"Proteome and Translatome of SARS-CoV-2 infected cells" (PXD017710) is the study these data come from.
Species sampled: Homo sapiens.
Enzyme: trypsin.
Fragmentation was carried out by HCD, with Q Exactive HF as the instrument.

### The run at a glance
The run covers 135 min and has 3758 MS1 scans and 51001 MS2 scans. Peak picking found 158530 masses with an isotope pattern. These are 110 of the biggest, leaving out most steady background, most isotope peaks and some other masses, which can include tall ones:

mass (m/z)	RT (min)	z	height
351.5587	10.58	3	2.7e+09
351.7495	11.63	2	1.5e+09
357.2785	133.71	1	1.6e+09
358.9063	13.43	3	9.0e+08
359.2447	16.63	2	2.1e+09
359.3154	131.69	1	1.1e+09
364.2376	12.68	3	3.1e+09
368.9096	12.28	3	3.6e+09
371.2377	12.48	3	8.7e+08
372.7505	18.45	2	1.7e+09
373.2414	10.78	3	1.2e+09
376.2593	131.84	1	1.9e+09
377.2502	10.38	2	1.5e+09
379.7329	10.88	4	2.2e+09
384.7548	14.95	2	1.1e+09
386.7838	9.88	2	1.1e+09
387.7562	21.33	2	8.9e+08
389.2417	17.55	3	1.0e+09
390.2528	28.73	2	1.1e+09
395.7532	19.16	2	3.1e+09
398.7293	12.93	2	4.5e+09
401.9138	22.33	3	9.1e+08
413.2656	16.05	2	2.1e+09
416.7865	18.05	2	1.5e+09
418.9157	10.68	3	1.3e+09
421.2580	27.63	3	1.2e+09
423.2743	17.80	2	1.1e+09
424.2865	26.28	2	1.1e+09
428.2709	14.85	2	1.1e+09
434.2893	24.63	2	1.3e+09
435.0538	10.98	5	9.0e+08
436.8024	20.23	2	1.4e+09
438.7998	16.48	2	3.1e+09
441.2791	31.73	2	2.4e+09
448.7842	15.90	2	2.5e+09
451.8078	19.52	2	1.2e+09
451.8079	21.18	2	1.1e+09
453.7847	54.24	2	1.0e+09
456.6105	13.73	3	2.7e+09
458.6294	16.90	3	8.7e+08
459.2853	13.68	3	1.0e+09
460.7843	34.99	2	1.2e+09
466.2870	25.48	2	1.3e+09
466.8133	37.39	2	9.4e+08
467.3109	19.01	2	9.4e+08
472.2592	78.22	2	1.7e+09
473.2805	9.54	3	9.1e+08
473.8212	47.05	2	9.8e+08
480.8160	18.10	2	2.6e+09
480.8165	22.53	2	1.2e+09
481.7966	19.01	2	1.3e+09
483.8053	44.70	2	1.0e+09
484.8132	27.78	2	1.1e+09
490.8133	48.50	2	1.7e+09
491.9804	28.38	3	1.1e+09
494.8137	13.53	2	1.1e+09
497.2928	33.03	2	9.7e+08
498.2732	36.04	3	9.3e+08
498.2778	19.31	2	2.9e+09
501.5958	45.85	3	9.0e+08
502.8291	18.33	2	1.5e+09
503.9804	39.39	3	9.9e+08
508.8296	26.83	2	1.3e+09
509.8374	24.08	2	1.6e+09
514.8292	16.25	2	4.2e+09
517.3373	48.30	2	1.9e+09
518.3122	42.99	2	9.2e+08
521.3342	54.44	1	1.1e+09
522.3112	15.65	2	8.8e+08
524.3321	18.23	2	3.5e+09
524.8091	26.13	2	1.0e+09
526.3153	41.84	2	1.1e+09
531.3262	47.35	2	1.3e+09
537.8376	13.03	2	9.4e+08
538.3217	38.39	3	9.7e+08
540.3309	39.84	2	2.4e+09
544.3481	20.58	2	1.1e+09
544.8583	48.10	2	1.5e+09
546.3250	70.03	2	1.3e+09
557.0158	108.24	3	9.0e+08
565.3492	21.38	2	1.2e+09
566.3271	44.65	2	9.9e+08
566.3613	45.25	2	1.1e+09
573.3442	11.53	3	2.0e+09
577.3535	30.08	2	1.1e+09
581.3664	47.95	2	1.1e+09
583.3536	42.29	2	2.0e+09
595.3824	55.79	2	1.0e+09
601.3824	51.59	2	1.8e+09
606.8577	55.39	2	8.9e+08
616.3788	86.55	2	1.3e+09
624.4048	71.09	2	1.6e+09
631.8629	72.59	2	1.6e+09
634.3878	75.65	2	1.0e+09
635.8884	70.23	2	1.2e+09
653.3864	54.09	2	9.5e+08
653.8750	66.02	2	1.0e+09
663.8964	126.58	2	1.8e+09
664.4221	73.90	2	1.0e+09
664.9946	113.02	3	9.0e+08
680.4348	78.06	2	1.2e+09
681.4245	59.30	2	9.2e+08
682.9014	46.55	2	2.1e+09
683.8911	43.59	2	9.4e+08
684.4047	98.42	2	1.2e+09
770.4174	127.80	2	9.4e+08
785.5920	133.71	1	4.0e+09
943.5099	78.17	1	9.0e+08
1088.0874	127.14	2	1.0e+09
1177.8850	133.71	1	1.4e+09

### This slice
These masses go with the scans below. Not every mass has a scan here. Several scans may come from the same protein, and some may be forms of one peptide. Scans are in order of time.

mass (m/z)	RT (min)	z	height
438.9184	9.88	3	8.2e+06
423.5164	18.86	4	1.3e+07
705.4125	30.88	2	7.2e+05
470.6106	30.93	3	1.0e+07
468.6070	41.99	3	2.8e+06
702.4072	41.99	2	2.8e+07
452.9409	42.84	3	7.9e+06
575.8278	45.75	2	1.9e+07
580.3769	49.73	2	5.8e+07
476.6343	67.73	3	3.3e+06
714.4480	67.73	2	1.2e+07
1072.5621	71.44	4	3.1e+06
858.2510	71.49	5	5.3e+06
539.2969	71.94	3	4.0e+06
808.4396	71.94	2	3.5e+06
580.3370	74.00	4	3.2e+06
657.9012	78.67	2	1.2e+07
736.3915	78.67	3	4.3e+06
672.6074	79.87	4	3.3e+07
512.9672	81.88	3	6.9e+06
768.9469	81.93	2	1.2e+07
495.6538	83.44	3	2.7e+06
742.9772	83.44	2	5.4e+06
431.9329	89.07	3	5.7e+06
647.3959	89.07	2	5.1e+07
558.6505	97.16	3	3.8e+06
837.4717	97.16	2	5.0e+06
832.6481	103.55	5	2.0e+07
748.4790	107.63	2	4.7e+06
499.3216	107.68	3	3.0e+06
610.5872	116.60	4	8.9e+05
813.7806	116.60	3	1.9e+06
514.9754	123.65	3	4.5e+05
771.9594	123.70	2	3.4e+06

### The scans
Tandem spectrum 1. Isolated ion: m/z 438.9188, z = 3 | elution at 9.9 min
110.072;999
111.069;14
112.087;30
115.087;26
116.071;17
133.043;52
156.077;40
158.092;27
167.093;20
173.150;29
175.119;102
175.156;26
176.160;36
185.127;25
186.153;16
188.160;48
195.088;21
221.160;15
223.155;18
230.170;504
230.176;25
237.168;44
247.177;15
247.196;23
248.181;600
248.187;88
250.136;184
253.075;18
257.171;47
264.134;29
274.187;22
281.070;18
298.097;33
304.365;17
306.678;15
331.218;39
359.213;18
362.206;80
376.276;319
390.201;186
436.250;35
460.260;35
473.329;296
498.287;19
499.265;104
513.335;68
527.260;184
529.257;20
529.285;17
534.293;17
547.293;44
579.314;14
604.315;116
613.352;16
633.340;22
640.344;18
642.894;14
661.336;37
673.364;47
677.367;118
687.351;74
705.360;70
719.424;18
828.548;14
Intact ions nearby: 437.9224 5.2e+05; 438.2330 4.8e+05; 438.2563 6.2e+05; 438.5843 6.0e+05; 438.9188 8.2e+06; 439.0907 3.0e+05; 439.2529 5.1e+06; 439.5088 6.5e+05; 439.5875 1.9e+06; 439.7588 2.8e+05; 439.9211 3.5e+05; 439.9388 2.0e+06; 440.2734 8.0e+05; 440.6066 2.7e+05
Identified fragments: 376.276: y1; 473.329: y2; 237.168: y2++; 331.218: b1; 460.260: b2; 547.293: b3; 604.315: b4; 705.360: b5; 529.285: b3-H2O; 687.351: b5-H2O; 677.367: a5; 110.072: imm(H); 230.170: whole tag
Proposed peptide: (+229.16)-TESGTHPK(+229.16) (prob. 99%)
Protein: ATP-dependent RNA helicase SUPV3L1, mitochondrial (SUPV3L1, Q8IYB8)

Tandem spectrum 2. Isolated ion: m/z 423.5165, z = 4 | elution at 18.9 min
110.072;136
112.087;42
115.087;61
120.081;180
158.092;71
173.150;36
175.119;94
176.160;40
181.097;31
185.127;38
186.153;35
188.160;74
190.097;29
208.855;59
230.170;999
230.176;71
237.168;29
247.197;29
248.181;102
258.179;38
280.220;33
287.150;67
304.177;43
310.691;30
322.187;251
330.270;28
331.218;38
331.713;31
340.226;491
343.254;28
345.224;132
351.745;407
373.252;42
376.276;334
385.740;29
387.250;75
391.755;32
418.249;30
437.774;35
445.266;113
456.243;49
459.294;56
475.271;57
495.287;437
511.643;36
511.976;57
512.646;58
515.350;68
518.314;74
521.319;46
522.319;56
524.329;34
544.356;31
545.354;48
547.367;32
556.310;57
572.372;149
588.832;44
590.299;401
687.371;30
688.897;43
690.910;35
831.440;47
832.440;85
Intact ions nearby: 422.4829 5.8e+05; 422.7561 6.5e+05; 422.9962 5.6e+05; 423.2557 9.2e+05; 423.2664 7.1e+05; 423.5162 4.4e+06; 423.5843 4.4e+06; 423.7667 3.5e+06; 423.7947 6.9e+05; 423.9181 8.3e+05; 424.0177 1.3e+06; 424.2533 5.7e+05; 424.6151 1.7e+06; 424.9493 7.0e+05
Identified fragments: 376.276: y1; 351.745: y4++; 387.250: b3++; 437.774: b4++; 495.287: b5++; 515.350: y2-NH3; 258.179: y2-NH3++; 572.372: y3-NH3; 112.087: imm(R-NH3); 230.170: whole tag
Proposed peptide: (+229.16)-K(+229.16)GETDIGRK(+229.16) (prob. 95%)
Protein: Nuclear factor of activated T-cells, cytoplasmic 2 (NFATC2, Q13469) (or a close relative)

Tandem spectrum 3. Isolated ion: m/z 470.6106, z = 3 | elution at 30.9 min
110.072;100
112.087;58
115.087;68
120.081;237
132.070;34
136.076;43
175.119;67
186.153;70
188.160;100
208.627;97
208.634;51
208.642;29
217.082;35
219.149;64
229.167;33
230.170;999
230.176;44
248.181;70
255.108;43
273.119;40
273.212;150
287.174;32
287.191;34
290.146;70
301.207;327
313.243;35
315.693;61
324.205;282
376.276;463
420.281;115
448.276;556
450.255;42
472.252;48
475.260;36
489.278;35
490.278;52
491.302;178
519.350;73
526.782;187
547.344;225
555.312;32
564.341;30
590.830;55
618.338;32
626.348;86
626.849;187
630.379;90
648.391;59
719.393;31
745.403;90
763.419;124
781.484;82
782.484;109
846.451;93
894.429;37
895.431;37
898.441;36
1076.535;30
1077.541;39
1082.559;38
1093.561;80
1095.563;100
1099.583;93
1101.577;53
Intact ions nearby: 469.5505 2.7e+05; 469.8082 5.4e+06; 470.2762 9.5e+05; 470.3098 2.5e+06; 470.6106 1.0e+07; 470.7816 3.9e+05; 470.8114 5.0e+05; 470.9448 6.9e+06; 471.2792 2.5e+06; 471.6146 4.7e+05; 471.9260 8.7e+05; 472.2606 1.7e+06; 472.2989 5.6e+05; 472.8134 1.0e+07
Identified fragments: 376.276: y1; 491.302: y2; 324.205: y3++; 555.312: y7++; 301.207: b1; 448.276: b2; 547.344: b3; 648.391: b4; 763.419: b5; 315.693: y3-NH3++; 846.451: y5-NH3; 630.379: b4-H2O; 745.403: b5-H2O; 273.212: a1; 420.281: a2; 519.350: a3; 217.082: internal TD; 472.252: internal VTDR; 112.087: imm(R-NH3); 120.081: imm(F); 230.170: whole tag
Proposed peptide: (+229.16)-AFVTDRDK(+229.16) (prob. 99%)
Protein: ATPase family AAA domain-containing protein 3B (ATAD3B, Q5T9A4) (or a close relative)

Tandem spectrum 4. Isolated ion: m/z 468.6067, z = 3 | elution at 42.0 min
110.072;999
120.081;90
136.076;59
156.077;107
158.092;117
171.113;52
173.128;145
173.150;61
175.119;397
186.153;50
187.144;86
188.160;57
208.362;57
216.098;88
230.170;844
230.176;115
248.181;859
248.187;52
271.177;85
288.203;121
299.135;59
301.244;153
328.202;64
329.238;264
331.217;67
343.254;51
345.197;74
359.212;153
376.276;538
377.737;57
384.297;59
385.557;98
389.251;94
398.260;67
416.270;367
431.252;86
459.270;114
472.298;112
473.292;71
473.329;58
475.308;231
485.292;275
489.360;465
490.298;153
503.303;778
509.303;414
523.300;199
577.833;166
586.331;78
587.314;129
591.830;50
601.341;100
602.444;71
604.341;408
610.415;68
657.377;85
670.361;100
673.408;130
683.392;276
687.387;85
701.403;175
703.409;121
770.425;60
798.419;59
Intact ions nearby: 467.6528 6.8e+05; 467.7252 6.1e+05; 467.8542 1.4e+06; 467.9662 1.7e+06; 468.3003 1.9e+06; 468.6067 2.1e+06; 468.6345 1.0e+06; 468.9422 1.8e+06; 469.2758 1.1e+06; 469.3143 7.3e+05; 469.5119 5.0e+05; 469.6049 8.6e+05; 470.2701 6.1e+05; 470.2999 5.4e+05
Identified fragments: 175.119: y1; 288.203: y2; 389.251: y3; 490.298: y4; 604.341: y5; 703.409: y6; 329.238: b1; 416.270: b2; 503.303: b3; 701.403: b5; 158.092: y1-NH3; 271.177: y2-NH3; 586.331: y5-H2O; 587.314: y5-NH3; 398.260: b2-H2O; 485.292: b3-H2O; 683.392: b5-H2O; 301.244: a1; 475.308: a3; 673.408: a5; 230.170: whole tag
Proposed peptide: (+229.16)-VSSPTVNTTLR (prob. 99%)
Protein: Kinesin light chain 4 (KLC4, Q9NSK0)

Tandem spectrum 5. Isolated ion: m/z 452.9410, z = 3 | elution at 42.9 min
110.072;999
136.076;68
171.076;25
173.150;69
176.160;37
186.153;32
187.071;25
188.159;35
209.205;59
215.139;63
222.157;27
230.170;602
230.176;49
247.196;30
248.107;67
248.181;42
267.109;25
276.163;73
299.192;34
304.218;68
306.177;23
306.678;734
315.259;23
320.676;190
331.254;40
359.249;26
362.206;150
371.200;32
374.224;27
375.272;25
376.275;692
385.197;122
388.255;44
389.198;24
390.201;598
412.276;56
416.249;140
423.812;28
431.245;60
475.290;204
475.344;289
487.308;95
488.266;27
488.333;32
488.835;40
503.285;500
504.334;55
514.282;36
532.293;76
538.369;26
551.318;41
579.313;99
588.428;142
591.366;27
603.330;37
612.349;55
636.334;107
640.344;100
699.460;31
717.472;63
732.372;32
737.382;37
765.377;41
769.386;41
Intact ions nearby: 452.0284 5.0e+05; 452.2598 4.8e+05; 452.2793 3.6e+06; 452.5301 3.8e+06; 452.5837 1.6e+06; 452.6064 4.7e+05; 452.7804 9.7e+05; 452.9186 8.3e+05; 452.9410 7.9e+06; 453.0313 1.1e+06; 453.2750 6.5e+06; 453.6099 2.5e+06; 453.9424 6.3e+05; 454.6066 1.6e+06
Identified fragments: 376.275: y1; 475.344: y2; 588.428: y3; 717.472: y4; 390.201: b1; 503.285: b2; 640.344: b3; 320.676: b3++; 769.386: b4; 385.197: b4++; 359.249: y1-NH3; 699.460: y4-H2O; 362.206: a1; 475.290: a2; 612.349: a3; 267.109: internal HE; 110.072: imm(H); 230.170: whole tag
Proposed peptide: (+229.16)-C(+57.02)LHELVK(+229.16) (prob. 99%)
Protein: Chitobiosyldiphosphodolichol beta-mannosyltransferase (ALG1, Q9BT22) (or a close relative)
Probably co-isolated: (+229.16)-GSGTAEVELK(+229.16)K(+229.16) (4+), giving 374.224: b2; 431.245: b3; 532.293: b4; 603.330: b5; 732.372: b6

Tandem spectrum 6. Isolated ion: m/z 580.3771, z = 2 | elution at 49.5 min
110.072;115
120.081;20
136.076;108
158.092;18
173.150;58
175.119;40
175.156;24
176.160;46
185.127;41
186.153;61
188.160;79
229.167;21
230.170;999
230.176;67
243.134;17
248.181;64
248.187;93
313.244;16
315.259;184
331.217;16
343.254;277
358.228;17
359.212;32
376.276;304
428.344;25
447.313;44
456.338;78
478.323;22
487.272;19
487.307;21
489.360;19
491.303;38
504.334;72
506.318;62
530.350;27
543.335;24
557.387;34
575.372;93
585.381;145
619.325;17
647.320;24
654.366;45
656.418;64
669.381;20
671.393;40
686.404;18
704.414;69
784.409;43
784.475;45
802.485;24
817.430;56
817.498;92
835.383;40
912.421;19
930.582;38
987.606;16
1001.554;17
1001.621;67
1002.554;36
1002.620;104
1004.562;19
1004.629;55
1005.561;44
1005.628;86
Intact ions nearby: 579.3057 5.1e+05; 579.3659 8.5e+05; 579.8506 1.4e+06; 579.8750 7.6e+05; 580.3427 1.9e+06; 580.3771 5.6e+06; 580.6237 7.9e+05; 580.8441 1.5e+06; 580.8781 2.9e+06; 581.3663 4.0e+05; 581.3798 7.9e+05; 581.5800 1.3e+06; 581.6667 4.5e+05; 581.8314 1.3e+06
Identified fragments: no ion series assigned
Proposed peptide: unidentified

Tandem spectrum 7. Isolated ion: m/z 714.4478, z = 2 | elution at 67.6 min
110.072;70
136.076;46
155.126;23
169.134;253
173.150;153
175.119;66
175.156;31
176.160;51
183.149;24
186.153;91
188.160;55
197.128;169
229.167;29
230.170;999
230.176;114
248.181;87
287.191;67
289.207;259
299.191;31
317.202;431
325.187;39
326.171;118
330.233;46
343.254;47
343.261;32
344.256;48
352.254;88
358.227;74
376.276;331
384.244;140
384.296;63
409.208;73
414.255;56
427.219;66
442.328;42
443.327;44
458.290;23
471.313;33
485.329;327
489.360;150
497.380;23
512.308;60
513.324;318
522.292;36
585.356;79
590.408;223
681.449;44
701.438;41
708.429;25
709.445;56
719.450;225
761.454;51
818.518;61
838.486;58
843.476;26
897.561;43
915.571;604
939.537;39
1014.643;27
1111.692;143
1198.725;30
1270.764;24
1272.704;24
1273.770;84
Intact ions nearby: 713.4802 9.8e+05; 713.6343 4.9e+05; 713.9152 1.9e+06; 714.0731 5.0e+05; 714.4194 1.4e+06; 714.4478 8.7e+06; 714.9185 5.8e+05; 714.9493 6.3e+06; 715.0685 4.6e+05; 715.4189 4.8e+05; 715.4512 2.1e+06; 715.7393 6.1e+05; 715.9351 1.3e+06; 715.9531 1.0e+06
Identified fragments: 376.276: y1; 489.360: y2; 590.408: y3; 719.450: y4; 818.518: y5; 915.571: y6; 458.290: y6++; 1014.643: y7; 1111.692: y8; 317.202: b1; 414.255: b2; 513.324: b3; 709.445: b5; 838.486: b6; 939.537: b7; 701.438: y4-H2O; 897.561: y6-H2O; 289.207: a1; 485.329: a3; 681.449: a5; 169.134: internal PV-CO; 197.128: internal PV; 326.171: internal PVE; 427.219: internal PVET; 522.292: internal PVPVE; 230.170: whole tag
Proposed peptide: (+229.16)-SPVPVETLK(+229.16) (prob. 99%)
Protein: Leucine-rich repeat flightless-interacting protein 1 (LRRFIP1, Q32MZ4)

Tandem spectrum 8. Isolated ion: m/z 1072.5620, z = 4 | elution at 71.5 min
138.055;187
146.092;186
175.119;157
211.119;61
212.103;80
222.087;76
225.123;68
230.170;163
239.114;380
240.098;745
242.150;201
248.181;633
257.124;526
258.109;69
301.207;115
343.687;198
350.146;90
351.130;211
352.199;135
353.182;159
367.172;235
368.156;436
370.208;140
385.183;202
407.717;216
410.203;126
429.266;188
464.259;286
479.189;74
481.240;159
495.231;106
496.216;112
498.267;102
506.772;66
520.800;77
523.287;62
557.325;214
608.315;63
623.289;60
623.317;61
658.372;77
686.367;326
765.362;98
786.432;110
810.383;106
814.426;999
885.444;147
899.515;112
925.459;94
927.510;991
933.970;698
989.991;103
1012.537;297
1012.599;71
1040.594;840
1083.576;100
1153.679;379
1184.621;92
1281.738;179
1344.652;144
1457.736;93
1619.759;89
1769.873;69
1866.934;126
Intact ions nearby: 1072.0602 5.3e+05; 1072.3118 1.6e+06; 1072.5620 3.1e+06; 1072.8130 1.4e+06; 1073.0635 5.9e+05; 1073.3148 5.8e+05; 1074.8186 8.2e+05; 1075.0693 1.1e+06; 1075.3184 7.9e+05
Identified fragments: 175.119: y1; 301.207: b1; 429.266: b2; 557.325: b3; 686.367: b4; 814.426: b5; 927.510: b6; 1040.594: b7; 1153.679: b8; 1281.738: b9; 765.362: y7-H2O; 1619.759: y15-H2O; 810.383: y15-H2O++; 658.372: a4; 786.432: a5; 899.515: a6; 1012.599: a7; 370.208: internal QLQ; 385.183: internal QQQ; 410.203: internal QPPS; 498.267: internal QLQQ; 523.287: internal PPSQL; 230.170: whole tag
Proposed peptide: (+229.16)-AQQEQLLLQK(+229.16)QLQQQQQ(+0.98)QPPSQLC(+57.02)TAPASSHER isolated at M+1 (prob. 15%); or (+229.16)-AQQEQLLLQK(+229.16)QLQ(+0.98)QQQQQPPSQLC(+57.02)TAPASSHER isolated at M+1 (prob. 10%); or (+229.16)-AQQEQLLLQK(+229.16)QLQQQQ(+0.98)QQPPSQLC(+57.02)TAPASSHER isolated at M+1 (prob. 10%); or (+229.16)-AQQEQLLLQK(+229.16)QLQQQ(+0.98)QQQPPSQLC(+57.02)TAPASSHER isolated at M+1 (prob. 10%); or something unlisted (prob. 55%)
Protein: PALM2-AKAP2 fusion protein (PALM2AKAP2, Q9Y2D5), if the peptide is right

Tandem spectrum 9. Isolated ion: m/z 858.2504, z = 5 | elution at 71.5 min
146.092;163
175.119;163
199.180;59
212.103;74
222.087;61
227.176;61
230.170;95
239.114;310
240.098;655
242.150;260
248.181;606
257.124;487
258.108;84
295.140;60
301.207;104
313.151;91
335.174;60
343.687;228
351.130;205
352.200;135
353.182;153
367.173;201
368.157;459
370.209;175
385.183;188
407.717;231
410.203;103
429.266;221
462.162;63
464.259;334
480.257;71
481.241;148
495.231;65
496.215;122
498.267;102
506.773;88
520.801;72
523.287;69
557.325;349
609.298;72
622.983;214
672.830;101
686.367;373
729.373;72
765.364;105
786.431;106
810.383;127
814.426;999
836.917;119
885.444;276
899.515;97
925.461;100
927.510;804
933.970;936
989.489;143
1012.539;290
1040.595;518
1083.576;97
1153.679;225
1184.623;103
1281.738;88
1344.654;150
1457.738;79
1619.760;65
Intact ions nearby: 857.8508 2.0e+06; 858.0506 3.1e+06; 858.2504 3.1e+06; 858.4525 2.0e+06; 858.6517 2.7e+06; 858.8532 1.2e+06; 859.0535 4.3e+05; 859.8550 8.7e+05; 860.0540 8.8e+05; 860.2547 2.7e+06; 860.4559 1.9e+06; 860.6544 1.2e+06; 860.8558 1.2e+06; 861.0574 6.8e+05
Identified fragments: 175.119: y1; 301.207: b1; 429.266: b2; 557.325: b3; 686.367: b4; 814.426: b5; 927.510: b6; 1040.595: b7; 1153.679: b8; 1281.738: b9; 765.364: y7-H2O; 1619.760: y15-H2O; 810.383: y15-H2O++; 786.431: a5; 899.515: a6; 295.140: internal PSQ-H2O; 313.151: internal PSQ; 370.209: internal QLQ; 385.183: internal QQQ; 410.203: internal QPPS; 498.267: internal QLQQ; 523.287: internal PPSQL; 230.170: whole tag
Proposed peptide: (+229.16)-AQQEQLLLQK(+229.16)QLQQQQQ(+0.98)QPPSQLC(+57.02)TAPASSHER isolated at M+1 (prob. 10%); or (+229.16)-AQQEQLLLQK(+229.16)QLQ(+0.98)QQQQQPPSQLC(+57.02)TAPASSHER isolated at M+1 (prob. 10%); or (+229.16)-AQQEQLLLQK(+229.16)QLQQQ(+0.98)QQQPPSQLC(+57.02)TAPASSHER isolated at M+1 (prob. 10%); or (+229.16)-AQQEQLLLQK(+229.16)QLQQQQ(+0.98)QQPPSQLC(+57.02)TAPASSHER isolated at M+1 (prob. 10%); or something unlisted (prob. 60%)
Protein: PALM2-AKAP2 fusion protein (PALM2AKAP2, Q9Y2D5), if the peptide is right

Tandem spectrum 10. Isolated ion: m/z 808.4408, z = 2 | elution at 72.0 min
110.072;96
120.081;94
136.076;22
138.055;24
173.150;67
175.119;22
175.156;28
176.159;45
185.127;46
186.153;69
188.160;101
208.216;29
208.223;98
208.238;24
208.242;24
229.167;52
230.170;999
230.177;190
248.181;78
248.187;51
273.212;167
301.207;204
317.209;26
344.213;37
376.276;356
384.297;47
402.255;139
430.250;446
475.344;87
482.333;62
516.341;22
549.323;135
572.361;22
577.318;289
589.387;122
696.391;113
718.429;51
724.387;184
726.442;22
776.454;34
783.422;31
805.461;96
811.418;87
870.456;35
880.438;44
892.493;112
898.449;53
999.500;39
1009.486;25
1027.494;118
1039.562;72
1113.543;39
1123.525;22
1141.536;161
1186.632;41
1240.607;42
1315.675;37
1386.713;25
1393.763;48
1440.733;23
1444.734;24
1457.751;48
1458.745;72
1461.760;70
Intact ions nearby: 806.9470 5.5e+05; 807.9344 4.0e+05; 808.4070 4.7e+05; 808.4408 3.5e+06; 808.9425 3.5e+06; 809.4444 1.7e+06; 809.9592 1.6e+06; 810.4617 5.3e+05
Identified fragments: 376.276: y1; 475.344: y2; 589.387: y3; 718.429: y4; 805.461: y5; 892.493: y6; 1039.562: y7; 1186.632: y8; 1315.675: y9; 301.207: b1; 430.250: b2; 577.318: b3; 724.387: b4; 811.418: b5; 898.449: b6; 1027.494: b7; 1141.536: b8; 1240.607: b9; 572.361: y3-NH3; 880.438: b6-H2O; 1009.486: b7-H2O; 1123.525: b8-H2O; 273.212: a1; 402.255: a2; 549.323: a3; 696.391: a4; 783.422: a5; 870.456: a6; 999.500: a7; 1113.543: a8; 120.081: imm(F); 230.170: whole tag
Proposed peptide: (+229.16)-AEFFSSENVK(+229.16) (prob. 99%)
Protein: C1GALT1-specific chaperone 1 (C1GALT1C1, Q96EU7)

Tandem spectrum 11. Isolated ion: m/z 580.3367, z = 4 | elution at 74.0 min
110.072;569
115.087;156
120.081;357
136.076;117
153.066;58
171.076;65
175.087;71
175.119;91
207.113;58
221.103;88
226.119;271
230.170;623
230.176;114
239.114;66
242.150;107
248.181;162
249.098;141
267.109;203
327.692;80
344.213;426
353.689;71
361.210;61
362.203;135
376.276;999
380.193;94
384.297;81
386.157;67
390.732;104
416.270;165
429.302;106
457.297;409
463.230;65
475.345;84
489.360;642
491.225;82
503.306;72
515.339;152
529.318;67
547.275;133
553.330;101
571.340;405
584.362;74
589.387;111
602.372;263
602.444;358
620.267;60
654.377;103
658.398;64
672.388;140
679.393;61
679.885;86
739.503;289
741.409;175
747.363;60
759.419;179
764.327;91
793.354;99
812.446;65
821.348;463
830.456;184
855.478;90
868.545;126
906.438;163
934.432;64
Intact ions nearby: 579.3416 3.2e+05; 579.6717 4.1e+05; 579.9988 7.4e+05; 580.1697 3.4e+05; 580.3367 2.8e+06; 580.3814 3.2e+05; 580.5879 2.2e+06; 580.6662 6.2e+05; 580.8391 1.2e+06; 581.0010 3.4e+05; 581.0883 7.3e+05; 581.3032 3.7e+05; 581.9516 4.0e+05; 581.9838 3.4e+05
Identified fragments: 376.276: y1; 489.360: y2; 602.444: y3; 739.503: y4; 868.545: y5; 503.306: y6++; 344.213: b1; 457.297: b2; 571.340: b3; 672.388: b4; 759.419: b5; 830.456: b6; 679.393: y9-H2O++; 679.885: y9-NH3++; 553.330: b3-H2O; 654.377: b4-H2O; 741.409: b5-H2O; 812.446: b6-H2O; 429.302: a2; 239.114: internal EH-CO; 242.150: internal LQ; 249.098: internal EH-H2O; 267.109: internal EH; 380.193: internal LEH; 110.072: imm(H); 230.170: whole tag
Proposed peptide: (+229.16)-NLNTSALQLEHEHLIK(+229.16) (prob. 99%)
Protein: Thyroid receptor-interacting protein 11 (TRIP11, Q15643)

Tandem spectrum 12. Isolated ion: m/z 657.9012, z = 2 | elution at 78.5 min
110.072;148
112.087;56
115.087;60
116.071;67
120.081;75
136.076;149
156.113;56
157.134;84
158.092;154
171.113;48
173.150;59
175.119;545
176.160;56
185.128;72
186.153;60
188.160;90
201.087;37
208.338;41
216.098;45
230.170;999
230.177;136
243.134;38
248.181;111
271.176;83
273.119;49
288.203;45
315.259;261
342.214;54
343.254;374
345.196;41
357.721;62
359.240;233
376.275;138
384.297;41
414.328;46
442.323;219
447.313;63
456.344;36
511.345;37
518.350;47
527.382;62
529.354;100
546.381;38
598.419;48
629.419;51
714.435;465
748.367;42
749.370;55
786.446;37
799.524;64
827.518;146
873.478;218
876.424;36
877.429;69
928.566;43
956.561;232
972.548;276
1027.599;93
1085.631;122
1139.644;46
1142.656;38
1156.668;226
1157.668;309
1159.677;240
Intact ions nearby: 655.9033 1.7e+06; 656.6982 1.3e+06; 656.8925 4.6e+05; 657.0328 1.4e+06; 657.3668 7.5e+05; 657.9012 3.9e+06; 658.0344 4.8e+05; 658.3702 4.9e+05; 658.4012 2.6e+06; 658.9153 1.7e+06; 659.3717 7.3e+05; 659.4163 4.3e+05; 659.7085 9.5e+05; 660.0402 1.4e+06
Identified fragments: 175.119: y1; 288.203: y2; 359.240: y3; 786.446: y7; 873.478: y8; 972.548: y9; 343.254: b1; 442.323: b2; 529.354: b3; 714.435: b5; 827.518: b6; 956.561: b7; 1027.599: b8; 158.092: y1-NH3; 271.176: y2-NH3; 342.214: y3-NH3; 511.345: b3-H2O; 315.259: a1; 414.328: a2; 799.524: a6; 928.566: a7; 157.134: internal AL-CO; 171.113: internal GL; 185.128: internal AL; 201.087: internal EA; 216.098: internal SQ; 243.134: internal LE; 273.119: internal SQG; 112.087: imm(R-NH3); 230.170: whole tag
Proposed peptide: (+229.16)-LVSQGLEALR (prob. 99%)
Protein: Kinesin light chain 4 (KLC4, Q9NSK0)

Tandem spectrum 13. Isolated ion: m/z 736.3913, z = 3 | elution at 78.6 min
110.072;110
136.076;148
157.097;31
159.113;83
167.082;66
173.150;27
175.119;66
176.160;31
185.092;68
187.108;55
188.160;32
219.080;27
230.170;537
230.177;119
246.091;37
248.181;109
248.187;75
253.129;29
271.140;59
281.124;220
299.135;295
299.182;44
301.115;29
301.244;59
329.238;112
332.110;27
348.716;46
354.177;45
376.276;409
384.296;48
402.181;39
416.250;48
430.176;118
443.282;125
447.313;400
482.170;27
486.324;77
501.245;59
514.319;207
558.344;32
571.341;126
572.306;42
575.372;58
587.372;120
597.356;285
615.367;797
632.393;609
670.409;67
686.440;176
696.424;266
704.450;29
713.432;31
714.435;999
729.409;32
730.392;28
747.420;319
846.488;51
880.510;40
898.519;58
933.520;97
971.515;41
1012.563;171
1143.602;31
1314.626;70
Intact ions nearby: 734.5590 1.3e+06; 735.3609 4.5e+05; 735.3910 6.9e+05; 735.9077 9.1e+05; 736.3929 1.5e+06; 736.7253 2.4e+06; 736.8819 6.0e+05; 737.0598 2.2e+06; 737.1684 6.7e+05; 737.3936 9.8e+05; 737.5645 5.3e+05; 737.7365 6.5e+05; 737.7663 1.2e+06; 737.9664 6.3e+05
Identified fragments: 376.276: y1; 447.313: y2; 575.372: y3; 632.393: y4; 747.420: y5; 846.488: y6; 933.520: y7; 329.238: b1; 443.282: b2; 514.319: b3; 615.367: b4; 714.435: b5; 898.519: b7; 1012.563: b8; 1143.602: b9; 558.344: y3-NH3; 597.356: b4-H2O; 696.424: b5-H2O; 880.510: b7-H2O; 301.244: a1; 486.324: a3; 587.372: a4; 686.440: a5; 730.392: p-H2O+++; 157.097: internal PS-CO; 159.113: internal SV-CO; 167.082: internal PS-H2O; 185.092: internal PS; 187.108: internal SV; 219.080: internal MS; 246.091: internal NM; 281.124: internal PSN-H2O; 299.135: internal PSN; 301.115: internal N(+0.98)GQ; 430.176: internal PSNM; 230.170: whole tag
Proposed peptide: (+229.16)-VNATVPSNMMSVN(+0.98)GQAK(+229.16) (prob. 99%)
Protein: Golgi resident protein GCP60 (ACBD3, Q9H3P7)

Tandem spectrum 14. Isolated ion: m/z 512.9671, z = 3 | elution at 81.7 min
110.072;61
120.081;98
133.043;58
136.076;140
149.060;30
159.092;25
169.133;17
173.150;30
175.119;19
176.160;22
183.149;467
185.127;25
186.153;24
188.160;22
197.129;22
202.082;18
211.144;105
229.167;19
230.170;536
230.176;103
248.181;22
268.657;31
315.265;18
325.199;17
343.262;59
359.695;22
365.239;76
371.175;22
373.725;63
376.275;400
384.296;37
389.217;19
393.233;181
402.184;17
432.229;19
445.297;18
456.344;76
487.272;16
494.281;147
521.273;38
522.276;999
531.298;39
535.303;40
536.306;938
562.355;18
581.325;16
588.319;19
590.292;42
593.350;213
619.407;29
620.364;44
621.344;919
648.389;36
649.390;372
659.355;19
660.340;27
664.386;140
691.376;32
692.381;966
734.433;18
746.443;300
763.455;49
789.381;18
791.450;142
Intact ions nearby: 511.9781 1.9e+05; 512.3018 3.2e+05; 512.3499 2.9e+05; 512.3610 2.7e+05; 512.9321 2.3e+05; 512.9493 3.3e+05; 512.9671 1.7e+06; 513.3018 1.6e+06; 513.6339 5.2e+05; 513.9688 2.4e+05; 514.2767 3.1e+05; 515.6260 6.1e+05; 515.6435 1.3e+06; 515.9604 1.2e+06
Identified fragments: 376.275: y1; 536.306: y2; 268.657: y2++; 649.390: y3; 325.199: y3++; 746.443: y4; 373.725: y4++; 393.233: b1; 522.276: b2; 621.344: b3; 692.381: b4; 791.450: b5; 365.239: a1; 494.281: a2; 593.350: a3; 664.386: a4; 763.455: a5; 169.133: internal VP-CO; 183.149: internal PL-CO; 197.129: internal VP; 211.144: internal PL; 371.175: internal PLC(+57.02); 133.043: imm(C(cam)); 136.076: imm(Y); 230.170: whole tag
Proposed peptide: (+229.16)-YEVAVPLC(+57.02)K(+229.16) (prob. 99%)
Protein: Kinesin light chain 4 (KLC4, Q9NSK0) (or a close relative)

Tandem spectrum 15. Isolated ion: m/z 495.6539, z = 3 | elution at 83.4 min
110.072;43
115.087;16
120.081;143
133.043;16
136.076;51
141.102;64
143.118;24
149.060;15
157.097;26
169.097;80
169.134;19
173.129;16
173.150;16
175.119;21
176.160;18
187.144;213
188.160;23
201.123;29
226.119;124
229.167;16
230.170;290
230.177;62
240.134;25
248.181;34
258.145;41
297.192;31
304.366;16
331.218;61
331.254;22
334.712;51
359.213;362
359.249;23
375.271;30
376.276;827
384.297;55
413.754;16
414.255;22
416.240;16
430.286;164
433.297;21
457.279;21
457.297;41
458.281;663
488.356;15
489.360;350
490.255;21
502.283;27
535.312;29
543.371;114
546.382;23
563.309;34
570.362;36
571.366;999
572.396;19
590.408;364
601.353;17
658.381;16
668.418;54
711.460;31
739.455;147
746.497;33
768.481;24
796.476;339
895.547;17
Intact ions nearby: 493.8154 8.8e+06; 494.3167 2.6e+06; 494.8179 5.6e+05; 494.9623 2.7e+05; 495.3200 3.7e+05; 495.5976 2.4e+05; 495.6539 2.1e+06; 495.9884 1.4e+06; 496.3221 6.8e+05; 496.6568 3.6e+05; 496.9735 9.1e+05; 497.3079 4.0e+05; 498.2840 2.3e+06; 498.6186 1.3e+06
Identified fragments: 376.276: y1; 489.360: y2; 590.408: y3; 746.497: y5; 359.213: b1; 458.281: b2; 571.366: b3; 668.418: b4; 739.455: b5; 796.476: b6; 895.547: b7; 359.249: y1-NH3; 572.396: y3-H2O; 331.218: a1; 430.286: a2; 543.371: a3; 711.460: a5; 768.481: a6; 141.102: internal PA-CO; 157.097: internal GV; 169.097: internal PA; 173.129: internal VT-CO; 201.123: internal VT; 226.119: internal PAG; 240.134: internal GVT-H2O; 258.145: internal GVT; 230.170: whole tag
Proposed peptide: (+229.16)-EVLPAGVTIK(+229.16) (prob. 99%)
Protein: Nuclear factor of activated T-cells, cytoplasmic 2 (NFATC2, Q13469)

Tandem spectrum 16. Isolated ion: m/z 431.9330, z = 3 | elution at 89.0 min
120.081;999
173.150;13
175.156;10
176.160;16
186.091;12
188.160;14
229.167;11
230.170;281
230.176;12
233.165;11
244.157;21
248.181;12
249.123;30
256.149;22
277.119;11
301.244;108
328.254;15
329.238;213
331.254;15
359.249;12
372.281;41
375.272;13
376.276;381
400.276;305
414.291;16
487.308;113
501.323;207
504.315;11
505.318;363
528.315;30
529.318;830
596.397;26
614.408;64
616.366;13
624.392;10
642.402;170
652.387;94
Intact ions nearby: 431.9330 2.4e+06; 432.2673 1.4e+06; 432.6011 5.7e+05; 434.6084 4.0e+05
Identified fragments: 376.276: y1; 505.318: y2; 652.387: y3; 329.238: b1; 400.276: b2; 529.318: b3; 642.402: b4; 359.249: y1-NH3; 487.308: y2-H2O; 244.157: y2-H2O++; 624.392: b4-H2O; 301.244: a1; 372.281: a2; 501.323: a3; 614.408: a4; 249.123: internal FE-CO; 277.119: internal FE; 120.081: imm(F); 230.170: whole tag
Proposed peptide: (+229.16)-VAELFEK(+229.16) (prob. 99%)
Protein: Sorting nexin-5 (SNX5, Q9Y5X3)

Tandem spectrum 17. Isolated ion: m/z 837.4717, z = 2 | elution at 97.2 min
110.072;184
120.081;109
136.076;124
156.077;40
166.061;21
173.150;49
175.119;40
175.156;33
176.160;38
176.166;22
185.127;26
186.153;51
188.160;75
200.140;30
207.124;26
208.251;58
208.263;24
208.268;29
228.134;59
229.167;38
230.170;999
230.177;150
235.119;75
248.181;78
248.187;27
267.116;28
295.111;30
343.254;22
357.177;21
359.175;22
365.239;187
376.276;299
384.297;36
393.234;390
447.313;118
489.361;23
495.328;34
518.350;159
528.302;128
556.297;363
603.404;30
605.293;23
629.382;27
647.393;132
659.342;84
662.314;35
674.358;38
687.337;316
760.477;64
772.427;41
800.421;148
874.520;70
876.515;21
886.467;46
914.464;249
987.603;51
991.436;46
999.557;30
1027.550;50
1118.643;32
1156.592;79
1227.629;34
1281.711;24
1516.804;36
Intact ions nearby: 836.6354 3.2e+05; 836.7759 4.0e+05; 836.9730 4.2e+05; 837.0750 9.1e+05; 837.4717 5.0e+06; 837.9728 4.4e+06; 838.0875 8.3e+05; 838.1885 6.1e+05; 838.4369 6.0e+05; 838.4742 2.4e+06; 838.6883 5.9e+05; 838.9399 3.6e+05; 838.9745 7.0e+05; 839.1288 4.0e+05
Identified fragments: 376.276: y1; 447.313: y2; 518.350: y3; 647.393: y4; 760.477: y5; 874.520: y6; 987.603: y7; 1118.643: y8; 1281.711: y9; 393.234: b1; 556.297: b2; 687.337: b3; 800.421: b4; 914.464: b5; 1027.550: b6; 1156.592: b7; 1227.629: b8; 629.382: y4-H2O; 365.239: a1; 528.302: a2; 659.342: a3; 772.427: a4; 886.467: a5; 999.557: a6; 200.140: internal LN-CO; 228.134: internal LN; 267.116: internal YM-CO; 295.111: internal YM; 357.177: internal NIE; 359.175: internal MLN; 136.076: imm(Y); 230.170: whole tag
Proposed peptide: (+229.16)-YYMLNIEAAK(+229.16) (prob. 99%)
Protein: Sorting nexin-5 (SNX5, Q9Y5X3)

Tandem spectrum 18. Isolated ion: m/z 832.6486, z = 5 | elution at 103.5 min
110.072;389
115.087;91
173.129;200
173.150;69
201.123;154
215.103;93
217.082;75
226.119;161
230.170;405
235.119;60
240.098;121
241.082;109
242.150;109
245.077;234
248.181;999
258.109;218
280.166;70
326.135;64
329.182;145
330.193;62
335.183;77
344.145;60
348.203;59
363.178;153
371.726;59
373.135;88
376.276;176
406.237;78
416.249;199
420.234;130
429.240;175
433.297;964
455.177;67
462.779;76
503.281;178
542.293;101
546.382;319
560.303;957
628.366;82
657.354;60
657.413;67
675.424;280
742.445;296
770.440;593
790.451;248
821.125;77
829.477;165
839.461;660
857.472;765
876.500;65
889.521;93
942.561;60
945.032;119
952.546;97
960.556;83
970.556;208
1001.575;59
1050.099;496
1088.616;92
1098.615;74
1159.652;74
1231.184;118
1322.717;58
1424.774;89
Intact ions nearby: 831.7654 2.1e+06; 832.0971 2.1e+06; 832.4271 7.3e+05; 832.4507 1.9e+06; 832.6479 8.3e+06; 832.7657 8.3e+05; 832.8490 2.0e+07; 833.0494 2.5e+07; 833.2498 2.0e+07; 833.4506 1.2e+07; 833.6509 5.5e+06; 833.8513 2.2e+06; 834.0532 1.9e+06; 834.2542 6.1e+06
Identified fragments: no ion series assigned
Proposed peptide: unassigned

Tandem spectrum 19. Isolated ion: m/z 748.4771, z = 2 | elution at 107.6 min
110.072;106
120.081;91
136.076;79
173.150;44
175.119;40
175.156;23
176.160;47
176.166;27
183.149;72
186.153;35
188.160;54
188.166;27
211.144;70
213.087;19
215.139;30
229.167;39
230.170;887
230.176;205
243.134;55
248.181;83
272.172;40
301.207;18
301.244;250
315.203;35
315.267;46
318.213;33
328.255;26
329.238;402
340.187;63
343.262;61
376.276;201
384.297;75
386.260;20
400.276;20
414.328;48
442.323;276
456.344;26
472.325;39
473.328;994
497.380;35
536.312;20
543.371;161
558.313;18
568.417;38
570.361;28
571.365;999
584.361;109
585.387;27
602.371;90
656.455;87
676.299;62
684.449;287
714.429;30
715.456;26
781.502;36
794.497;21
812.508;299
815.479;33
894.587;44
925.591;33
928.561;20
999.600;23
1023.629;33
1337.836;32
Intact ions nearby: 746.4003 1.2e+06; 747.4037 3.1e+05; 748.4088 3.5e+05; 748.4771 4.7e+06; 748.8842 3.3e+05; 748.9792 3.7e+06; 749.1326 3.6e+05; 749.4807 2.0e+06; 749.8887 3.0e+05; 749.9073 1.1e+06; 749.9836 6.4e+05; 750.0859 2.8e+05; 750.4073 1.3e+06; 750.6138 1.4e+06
Identified fragments: 376.276: y1; 473.328: y2; 602.371: y3; 715.456: y4; 812.508: y5; 925.591: y6; 584.361: y8++; 329.238: b1; 442.323: b2; 571.365: b3; 684.449: b4; 781.502: b5; 894.587: b6; 1023.629: b7; 794.497: y5-H2O; 301.244: a1; 414.328: a2; 543.371: a3; 656.455: a4; 183.149: internal IP-CO; 211.144: internal IP; 215.139: internal LE-CO; 243.134: internal LE; 340.187: internal EIP; 230.170: whole tag
Proposed peptide: (+229.16)-VLEIPLEPK(+229.16) (prob. 99%)
Protein: Nuclear factor of activated T-cells, cytoplasmic 2 (NFATC2, Q13469)

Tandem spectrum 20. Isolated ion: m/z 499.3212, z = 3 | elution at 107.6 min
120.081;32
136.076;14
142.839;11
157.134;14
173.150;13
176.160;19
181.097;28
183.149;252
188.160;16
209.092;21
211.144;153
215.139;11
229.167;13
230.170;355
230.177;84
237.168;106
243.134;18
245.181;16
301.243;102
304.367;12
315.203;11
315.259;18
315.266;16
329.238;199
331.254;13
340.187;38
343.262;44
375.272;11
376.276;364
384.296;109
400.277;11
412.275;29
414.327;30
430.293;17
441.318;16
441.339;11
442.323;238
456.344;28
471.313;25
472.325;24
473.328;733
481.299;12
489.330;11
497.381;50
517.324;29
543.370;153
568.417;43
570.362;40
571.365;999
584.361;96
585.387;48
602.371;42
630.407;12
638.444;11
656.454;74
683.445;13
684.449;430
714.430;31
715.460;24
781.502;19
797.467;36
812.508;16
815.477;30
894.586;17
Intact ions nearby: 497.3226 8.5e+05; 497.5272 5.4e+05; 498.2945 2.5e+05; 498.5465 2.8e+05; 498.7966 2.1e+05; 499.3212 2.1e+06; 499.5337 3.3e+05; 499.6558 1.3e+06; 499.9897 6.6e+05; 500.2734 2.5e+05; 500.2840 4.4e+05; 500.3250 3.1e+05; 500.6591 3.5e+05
The same neutral mass as scan 19, in a different charge state and at about the same time. The peaks in common include that scan's b5, b6, y1, y2, y3, y4, y5 and y8++.
Identified fragments: 376.276: y1; 473.328: y2; 237.168: y2++; 602.371: y3; 715.460: y4; 812.508: y5; 584.361: y8++; 329.238: b1; 442.323: b2; 571.365: b3; 684.449: b4; 781.502: b5; 894.586: b6; 301.243: a1; 414.327: a2; 543.370: a3; 656.454: a4; 183.149: internal IP-CO; 211.144: internal IP; 215.139: internal LE-CO; 243.134: internal LE; 340.187: internal EIP; 230.170: whole tag
Proposed peptide: (+229.16)-VLEIPLEPK(+229.16) (prob. 99%)
Protein: Nuclear factor of activated T-cells, cytoplasmic 2 (NFATC2, Q13469)

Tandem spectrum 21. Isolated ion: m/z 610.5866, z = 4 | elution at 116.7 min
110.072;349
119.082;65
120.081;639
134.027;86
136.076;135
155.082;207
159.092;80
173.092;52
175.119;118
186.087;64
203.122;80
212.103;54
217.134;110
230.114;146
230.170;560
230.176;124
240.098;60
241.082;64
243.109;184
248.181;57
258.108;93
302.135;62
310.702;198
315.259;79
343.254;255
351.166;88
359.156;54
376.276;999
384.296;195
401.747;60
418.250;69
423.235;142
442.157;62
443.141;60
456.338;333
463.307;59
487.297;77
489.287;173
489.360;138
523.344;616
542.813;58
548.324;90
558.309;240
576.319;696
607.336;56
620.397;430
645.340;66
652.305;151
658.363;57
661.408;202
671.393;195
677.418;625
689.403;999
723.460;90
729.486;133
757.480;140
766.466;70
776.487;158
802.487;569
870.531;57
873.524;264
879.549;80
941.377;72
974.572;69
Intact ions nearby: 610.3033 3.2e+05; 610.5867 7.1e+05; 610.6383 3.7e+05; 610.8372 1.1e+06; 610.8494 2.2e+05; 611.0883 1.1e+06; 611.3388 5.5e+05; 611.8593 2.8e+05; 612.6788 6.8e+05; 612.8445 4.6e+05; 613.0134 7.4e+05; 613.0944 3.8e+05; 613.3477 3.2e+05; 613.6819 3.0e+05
Identified fragments: 376.276: y1; 523.344: y2; 620.397: y3; 310.702: y3++; 677.418: y4; 776.487: y5; 418.250: b2; 489.287: b3; 576.319: b4; 689.403: b5; 802.487: b6; 873.524: b7; 974.572: b8; 558.309: b4-H2O; 671.393: b5-H2O; 548.324: a4; 661.408: a5; 155.082: internal GP; 173.092: internal TA; 212.103: internal TQ-H2O; 230.114: internal TQ; 240.098: internal QE-H2O; 258.108: internal QE; 302.135: internal SDV; 359.156: internal TQE; 120.081: imm(F); 230.170: whole tag
Proposed peptide: (+229.16)-STASLLATQESDVMVGPFK(+229.16) (prob. 99%)
Protein: PALM2-AKAP2 fusion protein (PALM2AKAP2, Q9Y2D5)

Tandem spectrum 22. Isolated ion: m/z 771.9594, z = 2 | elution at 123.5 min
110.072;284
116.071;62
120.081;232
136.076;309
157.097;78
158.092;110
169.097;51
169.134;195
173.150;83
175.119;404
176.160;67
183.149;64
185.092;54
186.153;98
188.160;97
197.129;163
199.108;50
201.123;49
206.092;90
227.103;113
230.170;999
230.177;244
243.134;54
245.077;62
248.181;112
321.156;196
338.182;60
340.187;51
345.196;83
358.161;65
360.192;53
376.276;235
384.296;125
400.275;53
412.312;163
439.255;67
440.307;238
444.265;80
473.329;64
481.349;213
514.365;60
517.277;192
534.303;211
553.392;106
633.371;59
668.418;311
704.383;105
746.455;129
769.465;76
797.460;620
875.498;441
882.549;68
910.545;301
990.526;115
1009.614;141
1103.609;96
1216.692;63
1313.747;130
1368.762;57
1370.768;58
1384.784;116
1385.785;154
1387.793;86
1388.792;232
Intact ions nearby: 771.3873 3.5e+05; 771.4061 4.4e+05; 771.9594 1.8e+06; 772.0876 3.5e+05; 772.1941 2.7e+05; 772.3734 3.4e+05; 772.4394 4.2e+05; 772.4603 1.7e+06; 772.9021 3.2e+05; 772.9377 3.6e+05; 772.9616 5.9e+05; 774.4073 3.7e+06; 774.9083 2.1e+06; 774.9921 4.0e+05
Identified fragments: 175.119: y1; 338.182: y2; 534.303: y4; 633.371: y5; 746.455: y6; 875.498: y7; 990.526: y8; 1103.609: y9; 1216.692: y10; 440.307: b2; 553.392: b3; 668.418: b4; 797.460: b5; 910.545: b6; 1009.614: b7; 158.092: y1-NH3; 321.156: y2-NH3; 517.277: y4-NH3; 412.312: a2; 769.465: a5; 882.549: a6; 169.134: internal VP-CO; 197.129: internal VP; 243.134: internal EI; 245.077: internal DE; 358.161: internal LDE; 360.192: internal PVY; 439.255: internal EIVP; 136.076: imm(Y); 230.170: whole tag
Proposed peptide: (+229.16)-PLLDEIVPVYR (prob. 99%)
Protein: Golgi resident protein GCP60 (ACBD3, Q9H3P7)

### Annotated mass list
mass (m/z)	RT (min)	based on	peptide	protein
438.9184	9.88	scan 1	(+229.16)-TESGTHPK(+229.16)	SUPV3L1
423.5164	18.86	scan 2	(+229.16)-K(+229.16)GETDIGRK(+229.16)	NFATC2 (or a close relative)
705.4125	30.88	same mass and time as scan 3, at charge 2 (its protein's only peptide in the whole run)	(+229.16)-AFVTDRDK(+229.16)	ATAD3B (or a close relative) (rests on one peptide)
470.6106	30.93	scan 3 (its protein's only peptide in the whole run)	(+229.16)-AFVTDRDK(+229.16)	ATAD3B (or a close relative) (rests on one peptide)
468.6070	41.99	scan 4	(+229.16)-VSSPTVNTTLR	KLC4
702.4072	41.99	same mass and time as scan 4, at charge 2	(+229.16)-VSSPTVNTTLR	KLC4
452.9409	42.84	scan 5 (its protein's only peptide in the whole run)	(+229.16)-C(+57.02)LHELVK(+229.16)	ALG1 (or a close relative) (rests on one peptide)
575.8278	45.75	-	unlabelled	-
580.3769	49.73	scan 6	unlabelled	-
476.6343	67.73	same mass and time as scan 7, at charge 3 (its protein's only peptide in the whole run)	(+229.16)-SPVPVETLK(+229.16)	LRRFIP1 (rests on one peptide)
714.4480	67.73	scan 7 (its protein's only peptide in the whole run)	(+229.16)-SPVPVETLK(+229.16)	LRRFIP1 (rests on one peptide)
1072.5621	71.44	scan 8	(+229.16)-AQQEQLLLQK(+229.16)QLQQQQQ(+0.98)QPPSQLC(+57.02)TAPASSHER isolated at M+1 (only a guess)	PALM2AKAP2, if the peptide is right
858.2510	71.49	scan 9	(+229.16)-AQQEQLLLQK(+229.16)QLQQQQQ(+0.98)QPPSQLC(+57.02)TAPASSHER isolated at M+1 (only a guess)	PALM2AKAP2, if the peptide is right
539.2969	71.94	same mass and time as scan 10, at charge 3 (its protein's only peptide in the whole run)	(+229.16)-AEFFSSENVK(+229.16)	C1GALT1C1 (rests on one peptide)
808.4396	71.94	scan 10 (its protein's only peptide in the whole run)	(+229.16)-AEFFSSENVK(+229.16)	C1GALT1C1 (rests on one peptide)
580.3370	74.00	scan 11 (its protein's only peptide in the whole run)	(+229.16)-NLNTSALQLEHEHLIK(+229.16)	TRIP11 (rests on one peptide)
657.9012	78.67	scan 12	(+229.16)-LVSQGLEALR	KLC4
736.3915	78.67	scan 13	(+229.16)-VNATVPSNMMSVN(+0.98)GQAK(+229.16)	ACBD3
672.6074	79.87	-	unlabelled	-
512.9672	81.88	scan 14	(+229.16)-YEVAVPLC(+57.02)K(+229.16)	KLC4 (or a close relative)
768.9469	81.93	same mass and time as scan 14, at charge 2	(+229.16)-YEVAVPLC(+57.02)K(+229.16)	KLC4 (or a close relative)
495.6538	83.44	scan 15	(+229.16)-EVLPAGVTIK(+229.16)	NFATC2
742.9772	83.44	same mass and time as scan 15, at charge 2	(+229.16)-EVLPAGVTIK(+229.16)	NFATC2
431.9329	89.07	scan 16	(+229.16)-VAELFEK(+229.16)	SNX5
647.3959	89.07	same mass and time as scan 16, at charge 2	(+229.16)-VAELFEK(+229.16)	SNX5
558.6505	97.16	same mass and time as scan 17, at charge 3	(+229.16)-YYMLNIEAAK(+229.16)	SNX5
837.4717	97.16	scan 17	(+229.16)-YYMLNIEAAK(+229.16)	SNX5
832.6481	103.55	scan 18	unlabelled	-
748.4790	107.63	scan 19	(+229.16)-VLEIPLEPK(+229.16)	NFATC2
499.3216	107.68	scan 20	(+229.16)-VLEIPLEPK(+229.16)	NFATC2
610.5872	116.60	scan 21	(+229.16)-STASLLATQESDVMVGPFK(+229.16)	PALM2AKAP2
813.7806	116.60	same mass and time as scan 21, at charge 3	(+229.16)-STASLLATQESDVMVGPFK(+229.16)	PALM2AKAP2
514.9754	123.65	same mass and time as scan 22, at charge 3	(+229.16)-PLLDEIVPVYR	ACBD3
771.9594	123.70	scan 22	(+229.16)-PLLDEIVPVYR	ACBD3

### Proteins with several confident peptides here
- Scans 2, 15, 19 and 20: 3 peptides of Nuclear factor of activated T-cells, cytoplasmic 2 (NFATC2, Q13469). These scans cover residues 498-506, 530-538 and 886-895 of its 925 residues. 1 of the peptides could also come from a close relative.
- Scans 4, 12 and 14: 3 peptides of Kinesin light chain 4 (KLC4, Q9NSK0). These scans cover residues 28-37, 227-235 and 458-468 of its 619 residues. 1 of the peptides could also come from a close relative.
- Scans 13 and 22: 2 peptides of Golgi resident protein GCP60 (ACBD3, Q9H3P7). These scans cover residues 323-339 and 474-484 of its 528 residues.
- Scans 16 and 17: 2 peptides of Sorting nexin-5 (SNX5, Q9Y5X3). These scans cover residues 269-275 and 297-306 of its 404 residues.